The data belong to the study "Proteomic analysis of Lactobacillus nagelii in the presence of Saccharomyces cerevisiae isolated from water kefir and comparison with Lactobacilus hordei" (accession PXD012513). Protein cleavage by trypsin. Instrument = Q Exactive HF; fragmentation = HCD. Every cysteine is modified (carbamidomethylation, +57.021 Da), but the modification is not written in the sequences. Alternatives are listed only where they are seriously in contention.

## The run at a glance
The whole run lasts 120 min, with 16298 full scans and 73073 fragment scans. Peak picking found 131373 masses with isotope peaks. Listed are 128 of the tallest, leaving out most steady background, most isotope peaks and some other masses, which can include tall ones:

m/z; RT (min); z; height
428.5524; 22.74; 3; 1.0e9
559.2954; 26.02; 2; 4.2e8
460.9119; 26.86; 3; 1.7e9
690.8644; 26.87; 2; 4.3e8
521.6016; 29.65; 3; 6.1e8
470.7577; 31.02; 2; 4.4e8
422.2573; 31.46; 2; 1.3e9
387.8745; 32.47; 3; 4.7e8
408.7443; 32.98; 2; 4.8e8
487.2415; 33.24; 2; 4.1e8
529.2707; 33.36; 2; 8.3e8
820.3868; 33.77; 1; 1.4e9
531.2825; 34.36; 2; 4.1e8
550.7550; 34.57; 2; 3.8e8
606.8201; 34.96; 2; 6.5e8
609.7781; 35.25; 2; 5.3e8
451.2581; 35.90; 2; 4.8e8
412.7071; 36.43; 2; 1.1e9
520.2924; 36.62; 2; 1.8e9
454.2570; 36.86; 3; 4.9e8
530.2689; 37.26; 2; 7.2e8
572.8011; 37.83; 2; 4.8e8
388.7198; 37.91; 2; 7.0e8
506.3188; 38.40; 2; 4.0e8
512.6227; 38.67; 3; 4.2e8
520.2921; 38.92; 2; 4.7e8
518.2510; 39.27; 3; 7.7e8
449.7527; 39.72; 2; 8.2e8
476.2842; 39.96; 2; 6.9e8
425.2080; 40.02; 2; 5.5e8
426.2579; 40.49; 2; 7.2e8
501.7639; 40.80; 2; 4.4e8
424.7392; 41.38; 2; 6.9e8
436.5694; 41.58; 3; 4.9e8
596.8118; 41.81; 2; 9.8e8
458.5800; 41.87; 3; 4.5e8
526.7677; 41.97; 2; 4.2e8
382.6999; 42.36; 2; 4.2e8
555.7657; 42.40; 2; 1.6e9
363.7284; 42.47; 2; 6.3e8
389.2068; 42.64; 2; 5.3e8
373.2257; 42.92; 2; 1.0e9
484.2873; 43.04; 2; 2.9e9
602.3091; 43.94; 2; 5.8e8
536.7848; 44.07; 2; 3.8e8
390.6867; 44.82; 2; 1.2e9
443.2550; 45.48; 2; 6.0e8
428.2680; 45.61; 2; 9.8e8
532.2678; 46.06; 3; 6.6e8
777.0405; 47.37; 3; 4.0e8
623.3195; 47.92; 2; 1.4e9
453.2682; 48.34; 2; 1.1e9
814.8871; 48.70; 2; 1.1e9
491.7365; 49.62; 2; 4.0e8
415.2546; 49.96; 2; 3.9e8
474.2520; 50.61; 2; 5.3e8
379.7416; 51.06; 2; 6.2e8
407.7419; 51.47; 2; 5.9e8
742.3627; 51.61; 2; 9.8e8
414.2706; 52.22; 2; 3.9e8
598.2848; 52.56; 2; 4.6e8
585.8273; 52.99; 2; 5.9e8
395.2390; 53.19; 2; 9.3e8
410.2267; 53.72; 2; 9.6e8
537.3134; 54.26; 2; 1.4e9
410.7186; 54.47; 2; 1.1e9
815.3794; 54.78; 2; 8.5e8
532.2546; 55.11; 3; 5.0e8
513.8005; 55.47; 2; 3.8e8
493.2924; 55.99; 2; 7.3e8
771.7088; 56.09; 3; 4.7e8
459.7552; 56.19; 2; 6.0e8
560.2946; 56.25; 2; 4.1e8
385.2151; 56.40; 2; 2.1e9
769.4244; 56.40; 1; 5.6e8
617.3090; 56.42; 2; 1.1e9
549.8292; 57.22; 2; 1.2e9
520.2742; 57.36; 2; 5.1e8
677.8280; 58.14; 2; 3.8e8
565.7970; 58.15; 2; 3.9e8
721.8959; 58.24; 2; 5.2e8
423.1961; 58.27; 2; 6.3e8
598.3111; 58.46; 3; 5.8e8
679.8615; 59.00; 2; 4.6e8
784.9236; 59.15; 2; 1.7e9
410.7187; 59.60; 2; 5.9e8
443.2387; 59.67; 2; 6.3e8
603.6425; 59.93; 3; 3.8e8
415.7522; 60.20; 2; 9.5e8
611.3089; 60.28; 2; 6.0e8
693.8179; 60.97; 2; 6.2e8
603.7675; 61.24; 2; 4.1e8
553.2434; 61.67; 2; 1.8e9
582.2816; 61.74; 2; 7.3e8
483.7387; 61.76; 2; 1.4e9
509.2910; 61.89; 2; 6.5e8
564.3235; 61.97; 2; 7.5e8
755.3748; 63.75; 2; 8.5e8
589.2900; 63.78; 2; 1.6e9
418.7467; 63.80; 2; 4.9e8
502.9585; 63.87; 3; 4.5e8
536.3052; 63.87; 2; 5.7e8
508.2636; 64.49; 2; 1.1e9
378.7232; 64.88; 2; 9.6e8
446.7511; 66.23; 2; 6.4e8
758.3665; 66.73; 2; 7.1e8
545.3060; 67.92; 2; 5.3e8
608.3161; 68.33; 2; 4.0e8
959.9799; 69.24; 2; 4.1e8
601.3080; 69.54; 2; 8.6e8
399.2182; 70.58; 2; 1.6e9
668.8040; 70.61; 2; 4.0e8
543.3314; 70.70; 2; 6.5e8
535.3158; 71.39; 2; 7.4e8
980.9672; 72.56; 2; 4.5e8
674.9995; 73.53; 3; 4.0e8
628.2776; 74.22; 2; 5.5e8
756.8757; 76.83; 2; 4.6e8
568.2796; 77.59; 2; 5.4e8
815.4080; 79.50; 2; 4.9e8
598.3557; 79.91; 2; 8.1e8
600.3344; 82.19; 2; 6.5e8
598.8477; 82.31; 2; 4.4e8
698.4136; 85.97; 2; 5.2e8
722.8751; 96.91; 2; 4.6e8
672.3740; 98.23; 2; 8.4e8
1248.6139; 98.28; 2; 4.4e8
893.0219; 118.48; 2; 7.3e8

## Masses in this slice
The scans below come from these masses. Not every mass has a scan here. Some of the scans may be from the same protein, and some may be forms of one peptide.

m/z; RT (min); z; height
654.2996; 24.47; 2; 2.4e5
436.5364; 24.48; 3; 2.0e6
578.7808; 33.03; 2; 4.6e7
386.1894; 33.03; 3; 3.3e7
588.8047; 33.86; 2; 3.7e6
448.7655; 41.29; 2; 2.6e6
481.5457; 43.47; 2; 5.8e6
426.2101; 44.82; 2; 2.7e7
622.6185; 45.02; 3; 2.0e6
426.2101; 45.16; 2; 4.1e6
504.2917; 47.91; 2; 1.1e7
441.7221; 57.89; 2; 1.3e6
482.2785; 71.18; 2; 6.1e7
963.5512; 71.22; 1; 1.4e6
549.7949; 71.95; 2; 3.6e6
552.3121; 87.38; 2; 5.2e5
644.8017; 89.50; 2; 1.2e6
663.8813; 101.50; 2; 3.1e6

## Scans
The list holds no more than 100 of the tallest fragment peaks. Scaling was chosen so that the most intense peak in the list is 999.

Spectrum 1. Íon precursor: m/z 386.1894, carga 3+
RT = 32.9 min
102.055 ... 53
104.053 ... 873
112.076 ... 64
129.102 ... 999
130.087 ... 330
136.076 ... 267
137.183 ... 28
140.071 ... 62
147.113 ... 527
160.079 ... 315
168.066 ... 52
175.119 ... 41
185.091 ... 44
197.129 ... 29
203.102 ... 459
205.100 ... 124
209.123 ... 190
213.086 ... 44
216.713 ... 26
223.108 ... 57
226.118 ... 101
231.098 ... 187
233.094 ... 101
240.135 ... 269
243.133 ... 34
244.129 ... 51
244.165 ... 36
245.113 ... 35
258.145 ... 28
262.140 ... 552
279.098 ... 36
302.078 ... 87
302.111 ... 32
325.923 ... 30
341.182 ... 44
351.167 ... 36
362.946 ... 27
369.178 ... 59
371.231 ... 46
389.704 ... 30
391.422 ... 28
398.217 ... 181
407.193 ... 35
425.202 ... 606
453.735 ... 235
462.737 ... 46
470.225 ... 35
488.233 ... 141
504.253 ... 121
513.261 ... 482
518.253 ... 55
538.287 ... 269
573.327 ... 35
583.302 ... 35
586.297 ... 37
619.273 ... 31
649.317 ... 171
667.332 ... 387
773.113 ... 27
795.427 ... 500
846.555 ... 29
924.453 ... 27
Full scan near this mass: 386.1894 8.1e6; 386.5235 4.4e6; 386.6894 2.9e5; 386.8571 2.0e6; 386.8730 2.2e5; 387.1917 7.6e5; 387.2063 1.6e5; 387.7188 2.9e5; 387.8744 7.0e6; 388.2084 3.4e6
Candidates, best first:
#1 MTEKEIYDK (0.99)
Protein: Acyl carrier protein (acpP, A0A3Q8CM62, Liquorilactobacillus hordei)
Explained peaks: 147.113 y1, 262.140 y2, 425.202 y3, 538.287 y4, 667.332 y5, 795.427 y6, 398.217 y6²⁺, 924.453 y7, 462.737 y7²⁺, 513.261 y8²⁺, 233.094 b2, 619.273 b5, 129.102 y1-H2O, 130.087 y1-NH3, 244.129 y2-H2O, 245.113 y2-NH3, 407.193 y3-H2O, 649.317 y5-H2O, 389.704 y6-NH3²⁺, 453.735 y7-H2O²⁺, 504.253 y8-H2O²⁺, 205.100 a2, 203.102 int TE-CO, 213.086 int TE-H2O, 231.098 int TE, 240.135 int EK-H2O, 243.133 int EI, 258.145 int EK, 279.098 int YD, 371.231 int KEI, 488.233 int TEKE, 102.055 imm(E), 104.053 imm(M), 136.076 imm(Y)

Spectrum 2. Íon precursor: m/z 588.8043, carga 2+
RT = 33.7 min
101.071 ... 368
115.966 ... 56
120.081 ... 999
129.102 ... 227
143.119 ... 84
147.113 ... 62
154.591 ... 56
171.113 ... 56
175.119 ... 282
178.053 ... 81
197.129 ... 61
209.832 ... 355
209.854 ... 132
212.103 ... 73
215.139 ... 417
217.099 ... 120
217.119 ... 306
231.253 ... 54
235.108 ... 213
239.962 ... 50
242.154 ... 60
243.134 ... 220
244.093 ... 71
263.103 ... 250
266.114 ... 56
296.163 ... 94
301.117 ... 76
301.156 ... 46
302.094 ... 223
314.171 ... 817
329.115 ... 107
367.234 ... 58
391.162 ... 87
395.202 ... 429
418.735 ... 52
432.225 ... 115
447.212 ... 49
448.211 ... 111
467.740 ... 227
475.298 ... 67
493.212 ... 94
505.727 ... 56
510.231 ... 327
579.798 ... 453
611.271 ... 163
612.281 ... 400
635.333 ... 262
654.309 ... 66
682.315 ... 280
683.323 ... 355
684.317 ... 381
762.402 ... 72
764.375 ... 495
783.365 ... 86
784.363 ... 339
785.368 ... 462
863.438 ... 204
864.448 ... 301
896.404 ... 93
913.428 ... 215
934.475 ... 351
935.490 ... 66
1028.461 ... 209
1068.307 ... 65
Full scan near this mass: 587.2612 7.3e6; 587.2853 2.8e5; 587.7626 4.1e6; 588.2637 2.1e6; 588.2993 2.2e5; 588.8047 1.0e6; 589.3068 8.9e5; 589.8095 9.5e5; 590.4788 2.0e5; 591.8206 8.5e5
Candidates, best first:
#1 ELAVECATKR (0.99)
Protein: Anaerobic ribonucleoside-triphosphate reductase (BSQ49_03235, A0A3Q8CBM9, Liquorilactobacillus hordei)
Explained peaks: 175.119 y1, 475.298 y4, 635.333 y5, 764.375 y6, 863.438 y7, 432.225 y7²⁺, 934.475 y8, 467.740 y8²⁺, 243.134 b2, 314.171 b3, 296.163 b3-H2O, 215.139 a2, 579.798 precursor-H2O²⁺

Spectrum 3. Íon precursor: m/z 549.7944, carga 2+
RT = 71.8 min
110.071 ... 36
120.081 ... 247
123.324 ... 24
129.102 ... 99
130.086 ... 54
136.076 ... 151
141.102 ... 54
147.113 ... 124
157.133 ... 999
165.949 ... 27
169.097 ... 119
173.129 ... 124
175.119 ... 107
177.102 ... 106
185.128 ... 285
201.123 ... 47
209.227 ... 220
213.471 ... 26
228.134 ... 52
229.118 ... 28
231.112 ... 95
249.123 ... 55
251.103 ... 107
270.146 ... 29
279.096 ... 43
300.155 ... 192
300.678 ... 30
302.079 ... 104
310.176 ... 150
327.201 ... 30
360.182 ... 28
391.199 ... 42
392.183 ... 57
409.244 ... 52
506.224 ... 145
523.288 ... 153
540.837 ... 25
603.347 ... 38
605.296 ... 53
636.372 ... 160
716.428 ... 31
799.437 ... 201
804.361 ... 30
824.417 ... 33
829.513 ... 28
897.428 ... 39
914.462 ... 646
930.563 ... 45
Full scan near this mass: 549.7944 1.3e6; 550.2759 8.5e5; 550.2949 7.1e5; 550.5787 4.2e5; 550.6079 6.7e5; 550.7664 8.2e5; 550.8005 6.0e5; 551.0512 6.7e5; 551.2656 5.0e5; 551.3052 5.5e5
Candidates, best first:
#1 ALDYINVYK (0.99)
Protein: Anaerobic ribonucleoside-triphosphate reductase (BSQ49_03235, A0A3Q8CBM9, Liquorilactobacillus hordei)
Explained peaks: 147.113 y1, 310.176 y2, 409.244 y3, 523.288 y4, 636.372 y5, 799.437 y6, 914.462 y7, 185.128 b2, 300.155 b3, 129.102 y1-H2O, 130.086 y1-NH3, 897.428 y7-NH3, 157.133 a2, 201.123 int LD-CO, 228.134 int IN, 229.118 int LD, 251.103 int DY-CO, 279.096 int DY, 327.201 int INV, 391.199 int YIN, 392.183 int LDY, 506.224 int DYIN, 136.076 imm(Y)

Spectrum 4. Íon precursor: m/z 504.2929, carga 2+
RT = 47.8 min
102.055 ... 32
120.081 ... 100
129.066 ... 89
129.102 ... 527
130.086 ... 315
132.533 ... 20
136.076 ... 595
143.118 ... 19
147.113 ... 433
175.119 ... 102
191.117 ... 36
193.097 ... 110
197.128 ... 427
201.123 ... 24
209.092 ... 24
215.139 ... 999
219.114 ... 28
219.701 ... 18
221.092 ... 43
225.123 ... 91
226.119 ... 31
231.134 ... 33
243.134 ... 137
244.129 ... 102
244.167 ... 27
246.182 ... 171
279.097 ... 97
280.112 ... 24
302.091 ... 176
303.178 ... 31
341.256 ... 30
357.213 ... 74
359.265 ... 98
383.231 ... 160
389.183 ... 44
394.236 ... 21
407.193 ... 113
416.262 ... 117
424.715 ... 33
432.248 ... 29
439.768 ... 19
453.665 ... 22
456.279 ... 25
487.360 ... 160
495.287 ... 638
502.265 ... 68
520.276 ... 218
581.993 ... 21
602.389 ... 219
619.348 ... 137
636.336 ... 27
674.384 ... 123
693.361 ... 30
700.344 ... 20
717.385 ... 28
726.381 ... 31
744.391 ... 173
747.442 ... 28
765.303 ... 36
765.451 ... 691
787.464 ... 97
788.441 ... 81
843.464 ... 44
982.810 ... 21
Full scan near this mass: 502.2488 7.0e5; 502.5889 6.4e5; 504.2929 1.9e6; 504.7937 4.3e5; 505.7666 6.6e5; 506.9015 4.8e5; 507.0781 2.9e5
Candidates, best first:
#1 EIYDKIVK (0.99)
Protein: Acyl carrier protein (acpP, A0A3Q8CM62, Liquorilactobacillus hordei)
Explained peaks: 147.113 y1, 246.182 y2, 359.265 y3, 487.360 y4, 602.389 y5, 765.451 y6, 383.231 y6²⁺, 439.768 y7²⁺, 243.134 b2, 129.102 y1-H2O, 130.086 y1-NH3, 341.256 y3-H2O, 747.442 y6-H2O, 225.123 b2-H2O, 744.391 b6-H2O, 843.464 b7-H2O, 102.055 a1, 215.139 a2, 495.287 precursor-H2O²⁺, 244.129 int DK, 279.097 int YD, 357.213 int DKI, 407.193 int YDK, 456.279 int DKIV, 520.276 int IYDK, 136.076 imm(Y)

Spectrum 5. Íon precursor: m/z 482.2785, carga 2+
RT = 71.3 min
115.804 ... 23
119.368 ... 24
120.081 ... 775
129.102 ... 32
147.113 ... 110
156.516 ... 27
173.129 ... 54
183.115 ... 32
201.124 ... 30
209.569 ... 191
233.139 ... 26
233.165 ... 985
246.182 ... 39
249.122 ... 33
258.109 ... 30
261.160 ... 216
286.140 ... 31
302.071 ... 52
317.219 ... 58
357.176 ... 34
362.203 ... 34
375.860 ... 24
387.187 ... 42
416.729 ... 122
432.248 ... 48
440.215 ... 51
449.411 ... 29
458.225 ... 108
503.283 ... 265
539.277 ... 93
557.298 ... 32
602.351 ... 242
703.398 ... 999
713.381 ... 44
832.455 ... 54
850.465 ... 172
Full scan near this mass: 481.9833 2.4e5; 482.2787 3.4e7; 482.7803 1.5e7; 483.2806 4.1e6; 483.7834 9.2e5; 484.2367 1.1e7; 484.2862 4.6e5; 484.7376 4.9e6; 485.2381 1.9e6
Candidates, best first:
#1 LFTVADAVK (0.99)
Protein: Acyl carrier protein (acpP, A0A3Q8CM62, Liquorilactobacillus hordei)
Explained peaks: 147.113 y1, 246.182 y2, 317.219 y3, 432.248 y4, 503.283 y5, 602.351 y6, 703.398 y7, 850.465 y8, 261.160 b2, 362.203 b3, 129.102 y1-H2O, 832.455 y8-H2O, 416.729 y8-H2O²⁺, 233.165 a2, 173.129 int TV-CO, 183.115 int TV-H2O, 201.124 int TV, 249.122 int FT, 258.109 int ADA, 286.140 int VAD, 357.176 int VADA, 387.187 int TVAD, 120.081 imm(F)

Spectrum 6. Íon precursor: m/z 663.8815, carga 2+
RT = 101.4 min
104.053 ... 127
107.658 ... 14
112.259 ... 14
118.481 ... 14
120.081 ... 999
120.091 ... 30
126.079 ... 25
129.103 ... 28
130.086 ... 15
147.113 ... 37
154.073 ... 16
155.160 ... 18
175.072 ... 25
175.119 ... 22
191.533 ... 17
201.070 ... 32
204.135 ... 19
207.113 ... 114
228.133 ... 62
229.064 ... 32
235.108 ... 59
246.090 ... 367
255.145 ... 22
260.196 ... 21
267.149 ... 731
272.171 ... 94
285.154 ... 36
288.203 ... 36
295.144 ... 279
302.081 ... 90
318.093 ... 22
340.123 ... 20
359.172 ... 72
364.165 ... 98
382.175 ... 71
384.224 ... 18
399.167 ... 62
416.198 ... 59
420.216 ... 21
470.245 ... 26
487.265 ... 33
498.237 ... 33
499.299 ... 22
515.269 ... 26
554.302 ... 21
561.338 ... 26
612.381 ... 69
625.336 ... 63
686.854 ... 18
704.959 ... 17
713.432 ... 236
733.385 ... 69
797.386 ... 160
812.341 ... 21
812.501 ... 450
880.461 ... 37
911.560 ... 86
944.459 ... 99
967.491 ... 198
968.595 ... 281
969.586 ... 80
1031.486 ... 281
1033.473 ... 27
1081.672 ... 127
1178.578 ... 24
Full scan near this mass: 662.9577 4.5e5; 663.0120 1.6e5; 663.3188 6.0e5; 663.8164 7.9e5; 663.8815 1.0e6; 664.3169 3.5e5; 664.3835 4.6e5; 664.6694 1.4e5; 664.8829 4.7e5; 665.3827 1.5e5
Candidates, best first:
#1 MNLGVVTLNLPR (0.99)
Protein: Anaerobic ribonucleoside-triphosphate reductase (BSQ49_03235, A0A3Q8CBM9, Liquorilactobacillus hordei)
Explained peaks: 175.119 y1, 272.171 y2, 499.299 y4, 612.381 y5, 713.432 y6, 812.501 y7, 911.560 y8, 968.595 y9, 1081.672 y10, 246.090 b2, 359.172 b3, 416.198 b4, 515.269 b5, 255.145 y2-NH3, 229.064 b2-NH3, 399.167 b4-NH3, 498.237 b5-NH3, 285.154 int NLG, 384.224 int NLGV, 104.053 imm(M)
Apparently also in the isolation window: FFSFGDAM[Oxidation]FIK, charge 2, m/z 663.32; its peaks: 147.113 y1, 260.196 y2, 295.144 b2, 382.175 b3, 554.302 y4, 625.336 y5, 797.386 y7, 944.459 y8, 1031.486 y9

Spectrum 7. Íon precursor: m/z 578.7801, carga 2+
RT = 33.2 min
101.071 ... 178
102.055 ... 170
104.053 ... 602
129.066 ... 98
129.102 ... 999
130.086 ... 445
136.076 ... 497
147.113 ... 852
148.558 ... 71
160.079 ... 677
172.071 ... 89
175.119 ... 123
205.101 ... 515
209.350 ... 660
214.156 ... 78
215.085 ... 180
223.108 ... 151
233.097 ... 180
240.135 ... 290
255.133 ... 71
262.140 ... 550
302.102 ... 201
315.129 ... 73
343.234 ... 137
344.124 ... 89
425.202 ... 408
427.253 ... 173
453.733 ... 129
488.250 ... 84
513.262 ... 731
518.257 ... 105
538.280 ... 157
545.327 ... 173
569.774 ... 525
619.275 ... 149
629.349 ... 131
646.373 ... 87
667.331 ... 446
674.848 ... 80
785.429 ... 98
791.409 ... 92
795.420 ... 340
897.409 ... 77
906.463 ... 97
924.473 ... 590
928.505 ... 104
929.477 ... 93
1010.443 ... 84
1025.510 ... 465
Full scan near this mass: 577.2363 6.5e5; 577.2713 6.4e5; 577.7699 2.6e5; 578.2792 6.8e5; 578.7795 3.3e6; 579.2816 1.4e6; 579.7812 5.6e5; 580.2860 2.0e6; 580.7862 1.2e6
The same neutral mass as scan 1, at another charge and at about the same time. Recurring here: that scan's y1, y2, y3, y4, y5, y6, y7 and y8²⁺.
Candidates, best first:
#1 MTEKEIYDK (0.99)
Protein: Acyl carrier protein (acpP, A0A3Q8CM62, Liquorilactobacillus hordei)
Explained peaks: 147.113 y1, 262.140 y2, 425.202 y3, 538.280 y4, 667.331 y5, 795.420 y6, 924.473 y7, 1025.510 y8, 513.262 y8²⁺, 233.097 b2, 619.275 b5, 1010.443 b8, 129.102 y1-H2O, 130.086 y1-NH3, 906.463 y7-H2O, 453.733 y7-H2O²⁺, 215.085 b2-H2O, 344.124 b3-H2O, 205.101 a2, 569.774 precursor-H2O²⁺, 102.055 imm(E), 104.053 imm(M), 136.076 imm(Y)

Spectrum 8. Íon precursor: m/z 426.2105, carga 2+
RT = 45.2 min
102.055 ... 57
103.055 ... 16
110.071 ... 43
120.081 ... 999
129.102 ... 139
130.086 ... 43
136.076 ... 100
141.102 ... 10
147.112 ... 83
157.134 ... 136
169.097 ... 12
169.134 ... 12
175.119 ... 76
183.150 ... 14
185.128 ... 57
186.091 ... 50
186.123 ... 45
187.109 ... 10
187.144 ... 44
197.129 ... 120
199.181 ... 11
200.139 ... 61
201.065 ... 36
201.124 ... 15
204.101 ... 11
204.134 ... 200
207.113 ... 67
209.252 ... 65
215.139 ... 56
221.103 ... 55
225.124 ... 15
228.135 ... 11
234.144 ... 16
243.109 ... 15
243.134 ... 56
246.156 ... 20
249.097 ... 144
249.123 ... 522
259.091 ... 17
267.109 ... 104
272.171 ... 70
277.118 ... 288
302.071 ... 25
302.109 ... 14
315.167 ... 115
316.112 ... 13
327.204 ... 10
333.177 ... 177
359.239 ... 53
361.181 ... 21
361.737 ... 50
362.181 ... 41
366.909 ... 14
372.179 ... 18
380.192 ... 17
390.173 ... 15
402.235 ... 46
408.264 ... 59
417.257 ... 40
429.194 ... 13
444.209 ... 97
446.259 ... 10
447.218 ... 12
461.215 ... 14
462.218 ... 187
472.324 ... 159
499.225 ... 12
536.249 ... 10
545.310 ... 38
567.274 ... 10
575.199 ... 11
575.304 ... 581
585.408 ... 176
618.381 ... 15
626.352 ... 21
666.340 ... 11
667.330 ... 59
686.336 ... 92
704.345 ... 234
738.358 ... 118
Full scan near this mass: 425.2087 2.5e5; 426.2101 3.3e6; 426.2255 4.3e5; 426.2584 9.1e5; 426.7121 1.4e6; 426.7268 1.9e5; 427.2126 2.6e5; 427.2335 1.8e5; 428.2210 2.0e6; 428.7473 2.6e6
Candidates, best first:
#1 FEIEEGK (0.99)
Protein: Acyl carrier protein (acpP, A0A3Q8CM62, Liquorilactobacillus hordei)
Explained peaks: 147.112 y1, 204.134 y2, 333.177 y3, 462.218 y4, 575.304 y5, 704.345 y6, 277.118 b2, 129.102 y1-H2O, 130.086 y1-NH3, 186.123 y2-H2O, 187.109 y2-NH3, 315.167 y3-H2O, 444.209 y4-H2O, 686.336 y6-H2O, 249.123 a2, 215.139 int EI-CO, 225.124 int EI-H2O, 243.134 int EI, 259.091 int EE, 316.112 int EEG, 372.179 int EIE, 102.055 imm(E), 120.081 imm(F)

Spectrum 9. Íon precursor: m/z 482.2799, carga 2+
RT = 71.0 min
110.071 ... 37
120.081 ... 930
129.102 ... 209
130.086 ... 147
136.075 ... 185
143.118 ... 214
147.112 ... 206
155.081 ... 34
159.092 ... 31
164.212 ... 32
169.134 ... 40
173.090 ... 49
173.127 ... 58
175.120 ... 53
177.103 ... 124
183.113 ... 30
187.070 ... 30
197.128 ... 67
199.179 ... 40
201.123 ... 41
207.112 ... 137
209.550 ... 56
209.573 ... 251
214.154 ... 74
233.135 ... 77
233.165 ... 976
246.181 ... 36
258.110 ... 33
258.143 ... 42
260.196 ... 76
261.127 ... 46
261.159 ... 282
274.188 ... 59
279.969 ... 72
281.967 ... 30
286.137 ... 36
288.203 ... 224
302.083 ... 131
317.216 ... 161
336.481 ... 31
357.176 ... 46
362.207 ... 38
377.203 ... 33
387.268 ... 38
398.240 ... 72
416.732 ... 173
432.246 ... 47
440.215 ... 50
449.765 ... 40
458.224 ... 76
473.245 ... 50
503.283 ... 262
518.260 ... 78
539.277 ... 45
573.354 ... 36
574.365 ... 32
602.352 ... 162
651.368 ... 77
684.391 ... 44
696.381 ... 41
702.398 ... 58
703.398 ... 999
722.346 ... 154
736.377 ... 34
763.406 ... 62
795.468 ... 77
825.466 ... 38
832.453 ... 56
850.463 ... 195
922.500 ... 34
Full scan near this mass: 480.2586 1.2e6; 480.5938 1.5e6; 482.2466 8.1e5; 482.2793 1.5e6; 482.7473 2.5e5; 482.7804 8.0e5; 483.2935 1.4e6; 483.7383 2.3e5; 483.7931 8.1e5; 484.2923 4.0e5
Same precursor as scan 5 and at about the same time. The peaks in common include that scan's y1, y2, y3, y4, y5, y6, y7 and y8.
Candidates, best first:
#1 LFTVADAVK (0.99)
Protein: Acyl carrier protein (acpP, A0A3Q8CM62, Liquorilactobacillus hordei)
Explained peaks: 147.112 y1, 246.181 y2, 317.216 y3, 432.246 y4, 503.283 y5, 602.352 y6, 703.398 y7, 850.463 y8, 261.159 b2, 362.207 b3, 129.102 y1-H2O, 130.086 y1-NH3, 832.453 y8-H2O, 416.732 y8-H2O²⁺, 233.165 a2, 173.127 int TV-CO, 183.113 int TV-H2O, 187.070 int AD, 201.123 int TV, 258.110 int ADA, 286.137 int VAD, 357.176 int VADA, 120.081 imm(F)

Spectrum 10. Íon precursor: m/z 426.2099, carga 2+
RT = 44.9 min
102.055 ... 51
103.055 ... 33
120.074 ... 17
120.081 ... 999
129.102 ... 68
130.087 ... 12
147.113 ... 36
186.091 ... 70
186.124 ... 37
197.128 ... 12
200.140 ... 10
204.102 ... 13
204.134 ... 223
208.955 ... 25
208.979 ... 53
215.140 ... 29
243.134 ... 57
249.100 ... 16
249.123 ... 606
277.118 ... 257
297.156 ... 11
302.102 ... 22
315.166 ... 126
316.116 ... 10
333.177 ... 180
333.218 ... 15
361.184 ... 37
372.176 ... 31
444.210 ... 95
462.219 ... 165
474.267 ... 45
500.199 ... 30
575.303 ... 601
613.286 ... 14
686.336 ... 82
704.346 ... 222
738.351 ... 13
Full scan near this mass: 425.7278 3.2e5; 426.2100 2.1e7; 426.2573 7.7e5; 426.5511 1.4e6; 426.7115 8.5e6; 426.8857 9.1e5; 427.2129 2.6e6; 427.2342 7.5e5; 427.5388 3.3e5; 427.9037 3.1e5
Same precursor as scan 8 and at about the same time. Recurring here: that scan's b2, y1, y2, y3, y4, y5 and y6.
Candidates, best first:
#1 FEIEEGK (0.99)
Protein: Acyl carrier protein (acpP, A0A3Q8CM62, Liquorilactobacillus hordei)
Explained peaks: 147.113 y1, 204.134 y2, 333.177 y3, 462.219 y4, 575.303 y5, 704.346 y6, 277.118 b2, 129.102 y1-H2O, 130.087 y1-NH3, 186.124 y2-H2O, 315.166 y3-H2O, 444.210 y4-H2O, 686.336 y6-H2O, 249.123 a2, 215.140 int EI-CO, 243.134 int EI, 316.116 int EEG, 372.176 int EIE, 102.055 imm(E), 120.081 imm(F)

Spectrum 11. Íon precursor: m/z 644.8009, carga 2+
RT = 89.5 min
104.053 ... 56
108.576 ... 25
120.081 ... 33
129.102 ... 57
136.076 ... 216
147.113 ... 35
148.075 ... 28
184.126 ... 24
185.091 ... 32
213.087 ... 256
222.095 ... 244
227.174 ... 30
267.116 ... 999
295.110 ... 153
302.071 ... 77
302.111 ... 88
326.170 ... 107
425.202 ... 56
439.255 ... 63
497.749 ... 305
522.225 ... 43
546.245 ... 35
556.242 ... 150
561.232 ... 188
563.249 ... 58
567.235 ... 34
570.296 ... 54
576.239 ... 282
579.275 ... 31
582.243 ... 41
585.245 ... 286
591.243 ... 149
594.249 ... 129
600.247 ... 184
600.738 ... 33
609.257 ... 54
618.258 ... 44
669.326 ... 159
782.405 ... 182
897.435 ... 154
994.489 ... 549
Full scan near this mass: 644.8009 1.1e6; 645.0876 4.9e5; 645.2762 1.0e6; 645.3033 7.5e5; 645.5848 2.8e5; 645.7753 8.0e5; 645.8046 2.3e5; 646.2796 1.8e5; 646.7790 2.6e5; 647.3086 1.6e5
Candidates, best first:
#1 MYPDILMYDK (0.99)
Protein: Anaerobic ribonucleoside-triphosphate reductase (BSQ49_03235, A0A3Q8CBM9, Liquorilactobacillus hordei)
Explained peaks: 147.113 y1, 425.202 y3, 556.242 y4, 669.326 y5, 782.405 y6, 897.435 y7, 994.489 y8, 497.749 y8²⁺, 579.275 y9²⁺, 295.110 b2, 129.102 y1-H2O, 267.116 a2, 185.091 int PD-CO, 213.087 int PD, 227.174 int IL, 326.170 int PDI, 439.255 int PDIL, 570.296 int PDILM, 104.053 imm(M), 136.076 imm(Y)

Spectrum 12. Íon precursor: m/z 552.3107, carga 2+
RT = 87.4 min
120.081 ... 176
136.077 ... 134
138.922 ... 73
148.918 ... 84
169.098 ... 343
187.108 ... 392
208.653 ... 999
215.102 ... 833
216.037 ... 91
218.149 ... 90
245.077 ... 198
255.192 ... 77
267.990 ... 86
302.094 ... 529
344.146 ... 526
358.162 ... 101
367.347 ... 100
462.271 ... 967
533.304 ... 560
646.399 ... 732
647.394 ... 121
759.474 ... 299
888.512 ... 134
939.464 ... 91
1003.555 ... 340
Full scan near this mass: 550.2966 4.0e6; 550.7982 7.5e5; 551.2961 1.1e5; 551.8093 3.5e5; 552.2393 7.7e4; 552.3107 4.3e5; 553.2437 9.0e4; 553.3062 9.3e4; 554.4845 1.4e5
Candidates, best first:
#1 VDELLAPFAK as its M+1 isotope (0.99)
Protein: Anaerobic ribonucleoside-triphosphate reductase (BSQ49_03235, A0A3Q8CBM9, Liquorilactobacillus hordei)
Explained peaks: 218.149 y2, 462.271 y4, 533.304 y5, 646.399 y6, 759.474 y7, 888.512 y8, 1003.555 y9, 215.102 b2, 344.146 b3, 187.108 a2, 169.098 int AP, 245.077 int DE, 358.162 int DEL, 120.081 imm(F)

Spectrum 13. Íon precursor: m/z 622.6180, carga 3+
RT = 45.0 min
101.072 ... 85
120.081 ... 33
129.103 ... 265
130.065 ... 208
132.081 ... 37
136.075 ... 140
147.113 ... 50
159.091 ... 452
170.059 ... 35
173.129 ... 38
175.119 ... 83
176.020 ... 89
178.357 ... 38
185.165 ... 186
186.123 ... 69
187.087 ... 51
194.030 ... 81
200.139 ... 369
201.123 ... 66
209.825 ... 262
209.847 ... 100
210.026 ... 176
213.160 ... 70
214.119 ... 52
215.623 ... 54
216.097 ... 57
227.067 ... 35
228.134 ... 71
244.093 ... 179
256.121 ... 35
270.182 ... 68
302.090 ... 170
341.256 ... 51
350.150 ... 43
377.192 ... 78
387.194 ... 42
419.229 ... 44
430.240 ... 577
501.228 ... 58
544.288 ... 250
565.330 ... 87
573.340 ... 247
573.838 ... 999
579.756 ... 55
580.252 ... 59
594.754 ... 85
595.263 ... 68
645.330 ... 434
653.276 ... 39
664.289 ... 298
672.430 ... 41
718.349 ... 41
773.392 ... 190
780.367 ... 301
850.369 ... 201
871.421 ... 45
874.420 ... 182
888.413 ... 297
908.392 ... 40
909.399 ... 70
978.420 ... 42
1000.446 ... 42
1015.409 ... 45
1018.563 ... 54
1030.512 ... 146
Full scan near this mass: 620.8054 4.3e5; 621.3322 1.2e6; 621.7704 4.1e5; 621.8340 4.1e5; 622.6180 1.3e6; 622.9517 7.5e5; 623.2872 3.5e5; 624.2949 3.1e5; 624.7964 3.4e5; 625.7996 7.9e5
Candidates, best first:
#1 KNEEYWQDQTNPASR (0.99)
Protein: Anaerobic ribonucleoside-triphosphate reductase (BSQ49_03235, A0A3Q8CBM9, Liquorilactobacillus hordei)
Explained peaks: 175.119 y1, 430.240 y4, 215.623 y4²⁺, 544.288 y5, 645.330 y6, 773.392 y7, 387.194 y7²⁺, 888.413 y8, 501.228 b4, 664.289 b5, 850.369 b6, 978.420 b7, 653.276 b10-NH3²⁺, 101.072 imm(Q), 136.075 imm(Y), 159.091 imm(W)

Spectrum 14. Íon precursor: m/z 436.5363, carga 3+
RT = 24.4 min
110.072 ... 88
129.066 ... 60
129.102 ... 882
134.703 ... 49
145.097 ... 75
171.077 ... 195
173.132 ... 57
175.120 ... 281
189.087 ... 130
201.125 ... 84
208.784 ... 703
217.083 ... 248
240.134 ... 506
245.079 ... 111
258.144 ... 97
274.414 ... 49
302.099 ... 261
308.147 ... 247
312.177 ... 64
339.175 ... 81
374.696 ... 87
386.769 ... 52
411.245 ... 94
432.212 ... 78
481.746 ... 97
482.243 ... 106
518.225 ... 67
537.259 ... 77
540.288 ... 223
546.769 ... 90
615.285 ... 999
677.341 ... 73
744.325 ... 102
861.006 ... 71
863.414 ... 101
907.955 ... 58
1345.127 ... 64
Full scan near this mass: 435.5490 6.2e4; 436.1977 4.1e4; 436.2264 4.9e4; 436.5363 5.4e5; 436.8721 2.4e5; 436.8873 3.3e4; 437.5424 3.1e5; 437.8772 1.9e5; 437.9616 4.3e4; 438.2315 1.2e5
Candidates, best first:
#1 TDEVDAHEVHR (0.99)
Protein: Anaerobic ribonucleoside-triphosphate reductase (BSQ49_03235, A0A3Q8CBM9, Liquorilactobacillus hordei)
Explained peaks: 175.120 y1, 312.177 y2, 411.245 y3, 540.288 y4, 677.341 y5, 339.175 y5²⁺, 374.696 y6²⁺, 863.414 y7, 432.212 y7²⁺, 481.746 y8²⁺, 217.083 b2, 537.259 y9-H2O²⁺, 189.087 a2, 110.072 imm(H)

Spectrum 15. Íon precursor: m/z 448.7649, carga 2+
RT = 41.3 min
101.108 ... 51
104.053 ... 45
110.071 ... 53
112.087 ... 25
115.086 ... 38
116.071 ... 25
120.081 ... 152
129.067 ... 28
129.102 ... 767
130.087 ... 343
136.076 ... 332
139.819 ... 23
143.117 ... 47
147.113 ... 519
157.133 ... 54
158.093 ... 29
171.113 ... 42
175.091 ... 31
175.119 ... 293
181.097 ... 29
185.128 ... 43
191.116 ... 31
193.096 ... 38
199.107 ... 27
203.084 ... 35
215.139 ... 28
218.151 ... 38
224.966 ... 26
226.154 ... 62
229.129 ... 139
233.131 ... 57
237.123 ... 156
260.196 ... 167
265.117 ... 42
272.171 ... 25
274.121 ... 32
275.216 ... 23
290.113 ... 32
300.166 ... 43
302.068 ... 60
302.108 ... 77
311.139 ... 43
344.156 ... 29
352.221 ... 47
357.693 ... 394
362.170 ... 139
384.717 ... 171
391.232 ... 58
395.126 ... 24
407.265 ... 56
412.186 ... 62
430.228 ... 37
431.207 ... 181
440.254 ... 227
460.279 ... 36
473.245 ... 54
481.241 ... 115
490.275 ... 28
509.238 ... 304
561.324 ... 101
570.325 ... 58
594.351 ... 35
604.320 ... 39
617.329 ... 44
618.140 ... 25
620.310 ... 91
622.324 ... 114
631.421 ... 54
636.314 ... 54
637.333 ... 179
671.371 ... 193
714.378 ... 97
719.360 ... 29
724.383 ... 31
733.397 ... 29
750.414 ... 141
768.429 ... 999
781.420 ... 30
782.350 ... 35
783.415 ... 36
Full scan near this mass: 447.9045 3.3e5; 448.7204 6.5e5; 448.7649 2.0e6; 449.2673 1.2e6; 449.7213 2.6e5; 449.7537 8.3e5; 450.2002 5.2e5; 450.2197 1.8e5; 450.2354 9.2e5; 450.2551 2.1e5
Candidates, best first:
#1 KPTYFIK (0.99)
Protein: Anaerobic ribonucleoside-triphosphate reductase (BSQ49_03235, A0A3Q8CBM9, Liquorilactobacillus hordei)
Explained peaks: 147.113 y1, 260.196 y2, 407.265 y3, 570.325 y4, 671.371 y5, 768.429 y6, 384.717 y6²⁺, 226.154 b2, 637.333 b5, 750.414 b6, 129.102 y1-H2O, 130.087 y1-NH3, 473.245 b4-NH3, 237.123 b4-NH3²⁺, 620.310 b5-NH3, 733.397 b6-NH3, 101.108 a1, 440.254 precursor-NH3²⁺, 171.113 int PT-CO, 181.097 int PT-H2O, 199.107 int PT, 265.117 int TY, 311.139 int YF, 362.170 int PTY, 412.186 int TYF, 509.238 int PTYF, 622.324 int PTYFI, 120.081 imm(F), 136.076 imm(Y)

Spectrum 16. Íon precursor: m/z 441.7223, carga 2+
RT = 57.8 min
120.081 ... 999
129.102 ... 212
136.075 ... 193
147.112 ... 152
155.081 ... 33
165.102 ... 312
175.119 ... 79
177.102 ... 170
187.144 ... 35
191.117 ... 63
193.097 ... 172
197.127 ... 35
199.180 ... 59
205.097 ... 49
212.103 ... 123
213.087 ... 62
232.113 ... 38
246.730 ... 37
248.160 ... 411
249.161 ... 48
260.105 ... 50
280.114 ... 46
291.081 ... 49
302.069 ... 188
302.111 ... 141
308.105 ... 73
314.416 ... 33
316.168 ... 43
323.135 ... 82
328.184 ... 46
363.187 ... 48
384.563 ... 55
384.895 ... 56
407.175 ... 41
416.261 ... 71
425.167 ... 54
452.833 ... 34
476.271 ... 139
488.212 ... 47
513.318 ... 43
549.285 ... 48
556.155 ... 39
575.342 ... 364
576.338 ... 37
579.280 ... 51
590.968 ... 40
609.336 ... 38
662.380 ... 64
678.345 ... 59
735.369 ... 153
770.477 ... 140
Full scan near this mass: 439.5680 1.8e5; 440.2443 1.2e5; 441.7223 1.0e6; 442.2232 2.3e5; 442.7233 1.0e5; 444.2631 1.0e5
Candidates, best first:
#1 FCVLDTK (0.99)
Protein: Anaerobic ribonucleoside-triphosphate reductase (BSQ49_03235, A0A3Q8CBM9, Liquorilactobacillus hordei)
Explained peaks: 147.112 y1, 248.160 y2, 363.187 y3, 476.271 y4, 575.342 y5, 735.369 y6, 308.105 b2, 407.175 b3, 129.102 y1-H2O, 280.114 a2, 232.113 int CV-CO, 260.105 int CV, 328.184 int VLD, 120.081 imm(F)

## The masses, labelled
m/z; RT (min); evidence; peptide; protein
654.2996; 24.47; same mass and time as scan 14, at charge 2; TDEVDAHEVHR; Anaerobic ribonucleoside-triphosphate reductase (A0A3Q8CBM9)
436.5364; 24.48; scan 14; TDEVDAHEVHR; Anaerobic ribonucleoside-triphosphate reductase (A0A3Q8CBM9)
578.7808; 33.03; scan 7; MTEKEIYDK; acpP
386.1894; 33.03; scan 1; MTEKEIYDK; acpP
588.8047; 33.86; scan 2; ELAVECATKR; Anaerobic ribonucleoside-triphosphate reductase (A0A3Q8CBM9)
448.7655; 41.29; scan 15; KPTYFIK; Anaerobic ribonucleoside-triphosphate reductase (A0A3Q8CBM9)
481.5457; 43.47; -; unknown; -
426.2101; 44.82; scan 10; FEIEEGK; acpP
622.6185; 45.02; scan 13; KNEEYWQDQTNPASR; Anaerobic ribonucleoside-triphosphate reductase (A0A3Q8CBM9)
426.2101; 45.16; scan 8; FEIEEGK; acpP
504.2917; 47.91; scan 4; EIYDKIVK; acpP
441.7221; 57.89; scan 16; FCVLDTK; Anaerobic ribonucleoside-triphosphate reductase (A0A3Q8CBM9)
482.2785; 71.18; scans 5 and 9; LFTVADAVK; acpP
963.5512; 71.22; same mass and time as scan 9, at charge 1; LFTVADAVK; acpP
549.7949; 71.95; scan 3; ALDYINVYK; Anaerobic ribonucleoside-triphosphate reductase (A0A3Q8CBM9)
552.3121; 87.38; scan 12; VDELLAPFAK as its M+1 isotope; Anaerobic ribonucleoside-triphosphate reductase (A0A3Q8CBM9)
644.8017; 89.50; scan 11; MYPDILMYDK; Anaerobic ribonucleoside-triphosphate reductase (A0A3Q8CBM9)
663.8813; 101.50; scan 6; MNLGVVTLNLPR; Anaerobic ribonucleoside-triphosphate reductase (A0A3Q8CBM9)

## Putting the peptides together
- Scans 1, 4, 5, 7, 8, 9 and 10: 4 peptides of Acyl carrier protein (acpP, A0A3Q8CM62, Liquorilactobacillus hordei). These scans cover residues 1-12, 18-24 and 65-73 of its 80 residues.
- Scans 2, 3, 6, 11, 12, 13, 14, 15 and 16: 9 peptides of Anaerobic ribonucleoside-triphosphate reductase (BSQ49_03235, A0A3Q8CBM9, Liquorilactobacillus hordei). These scans cover residues 13-19, 59-69, 84-107, 232-241, 357-376, 410-421 and 558-564 of its 719 residues.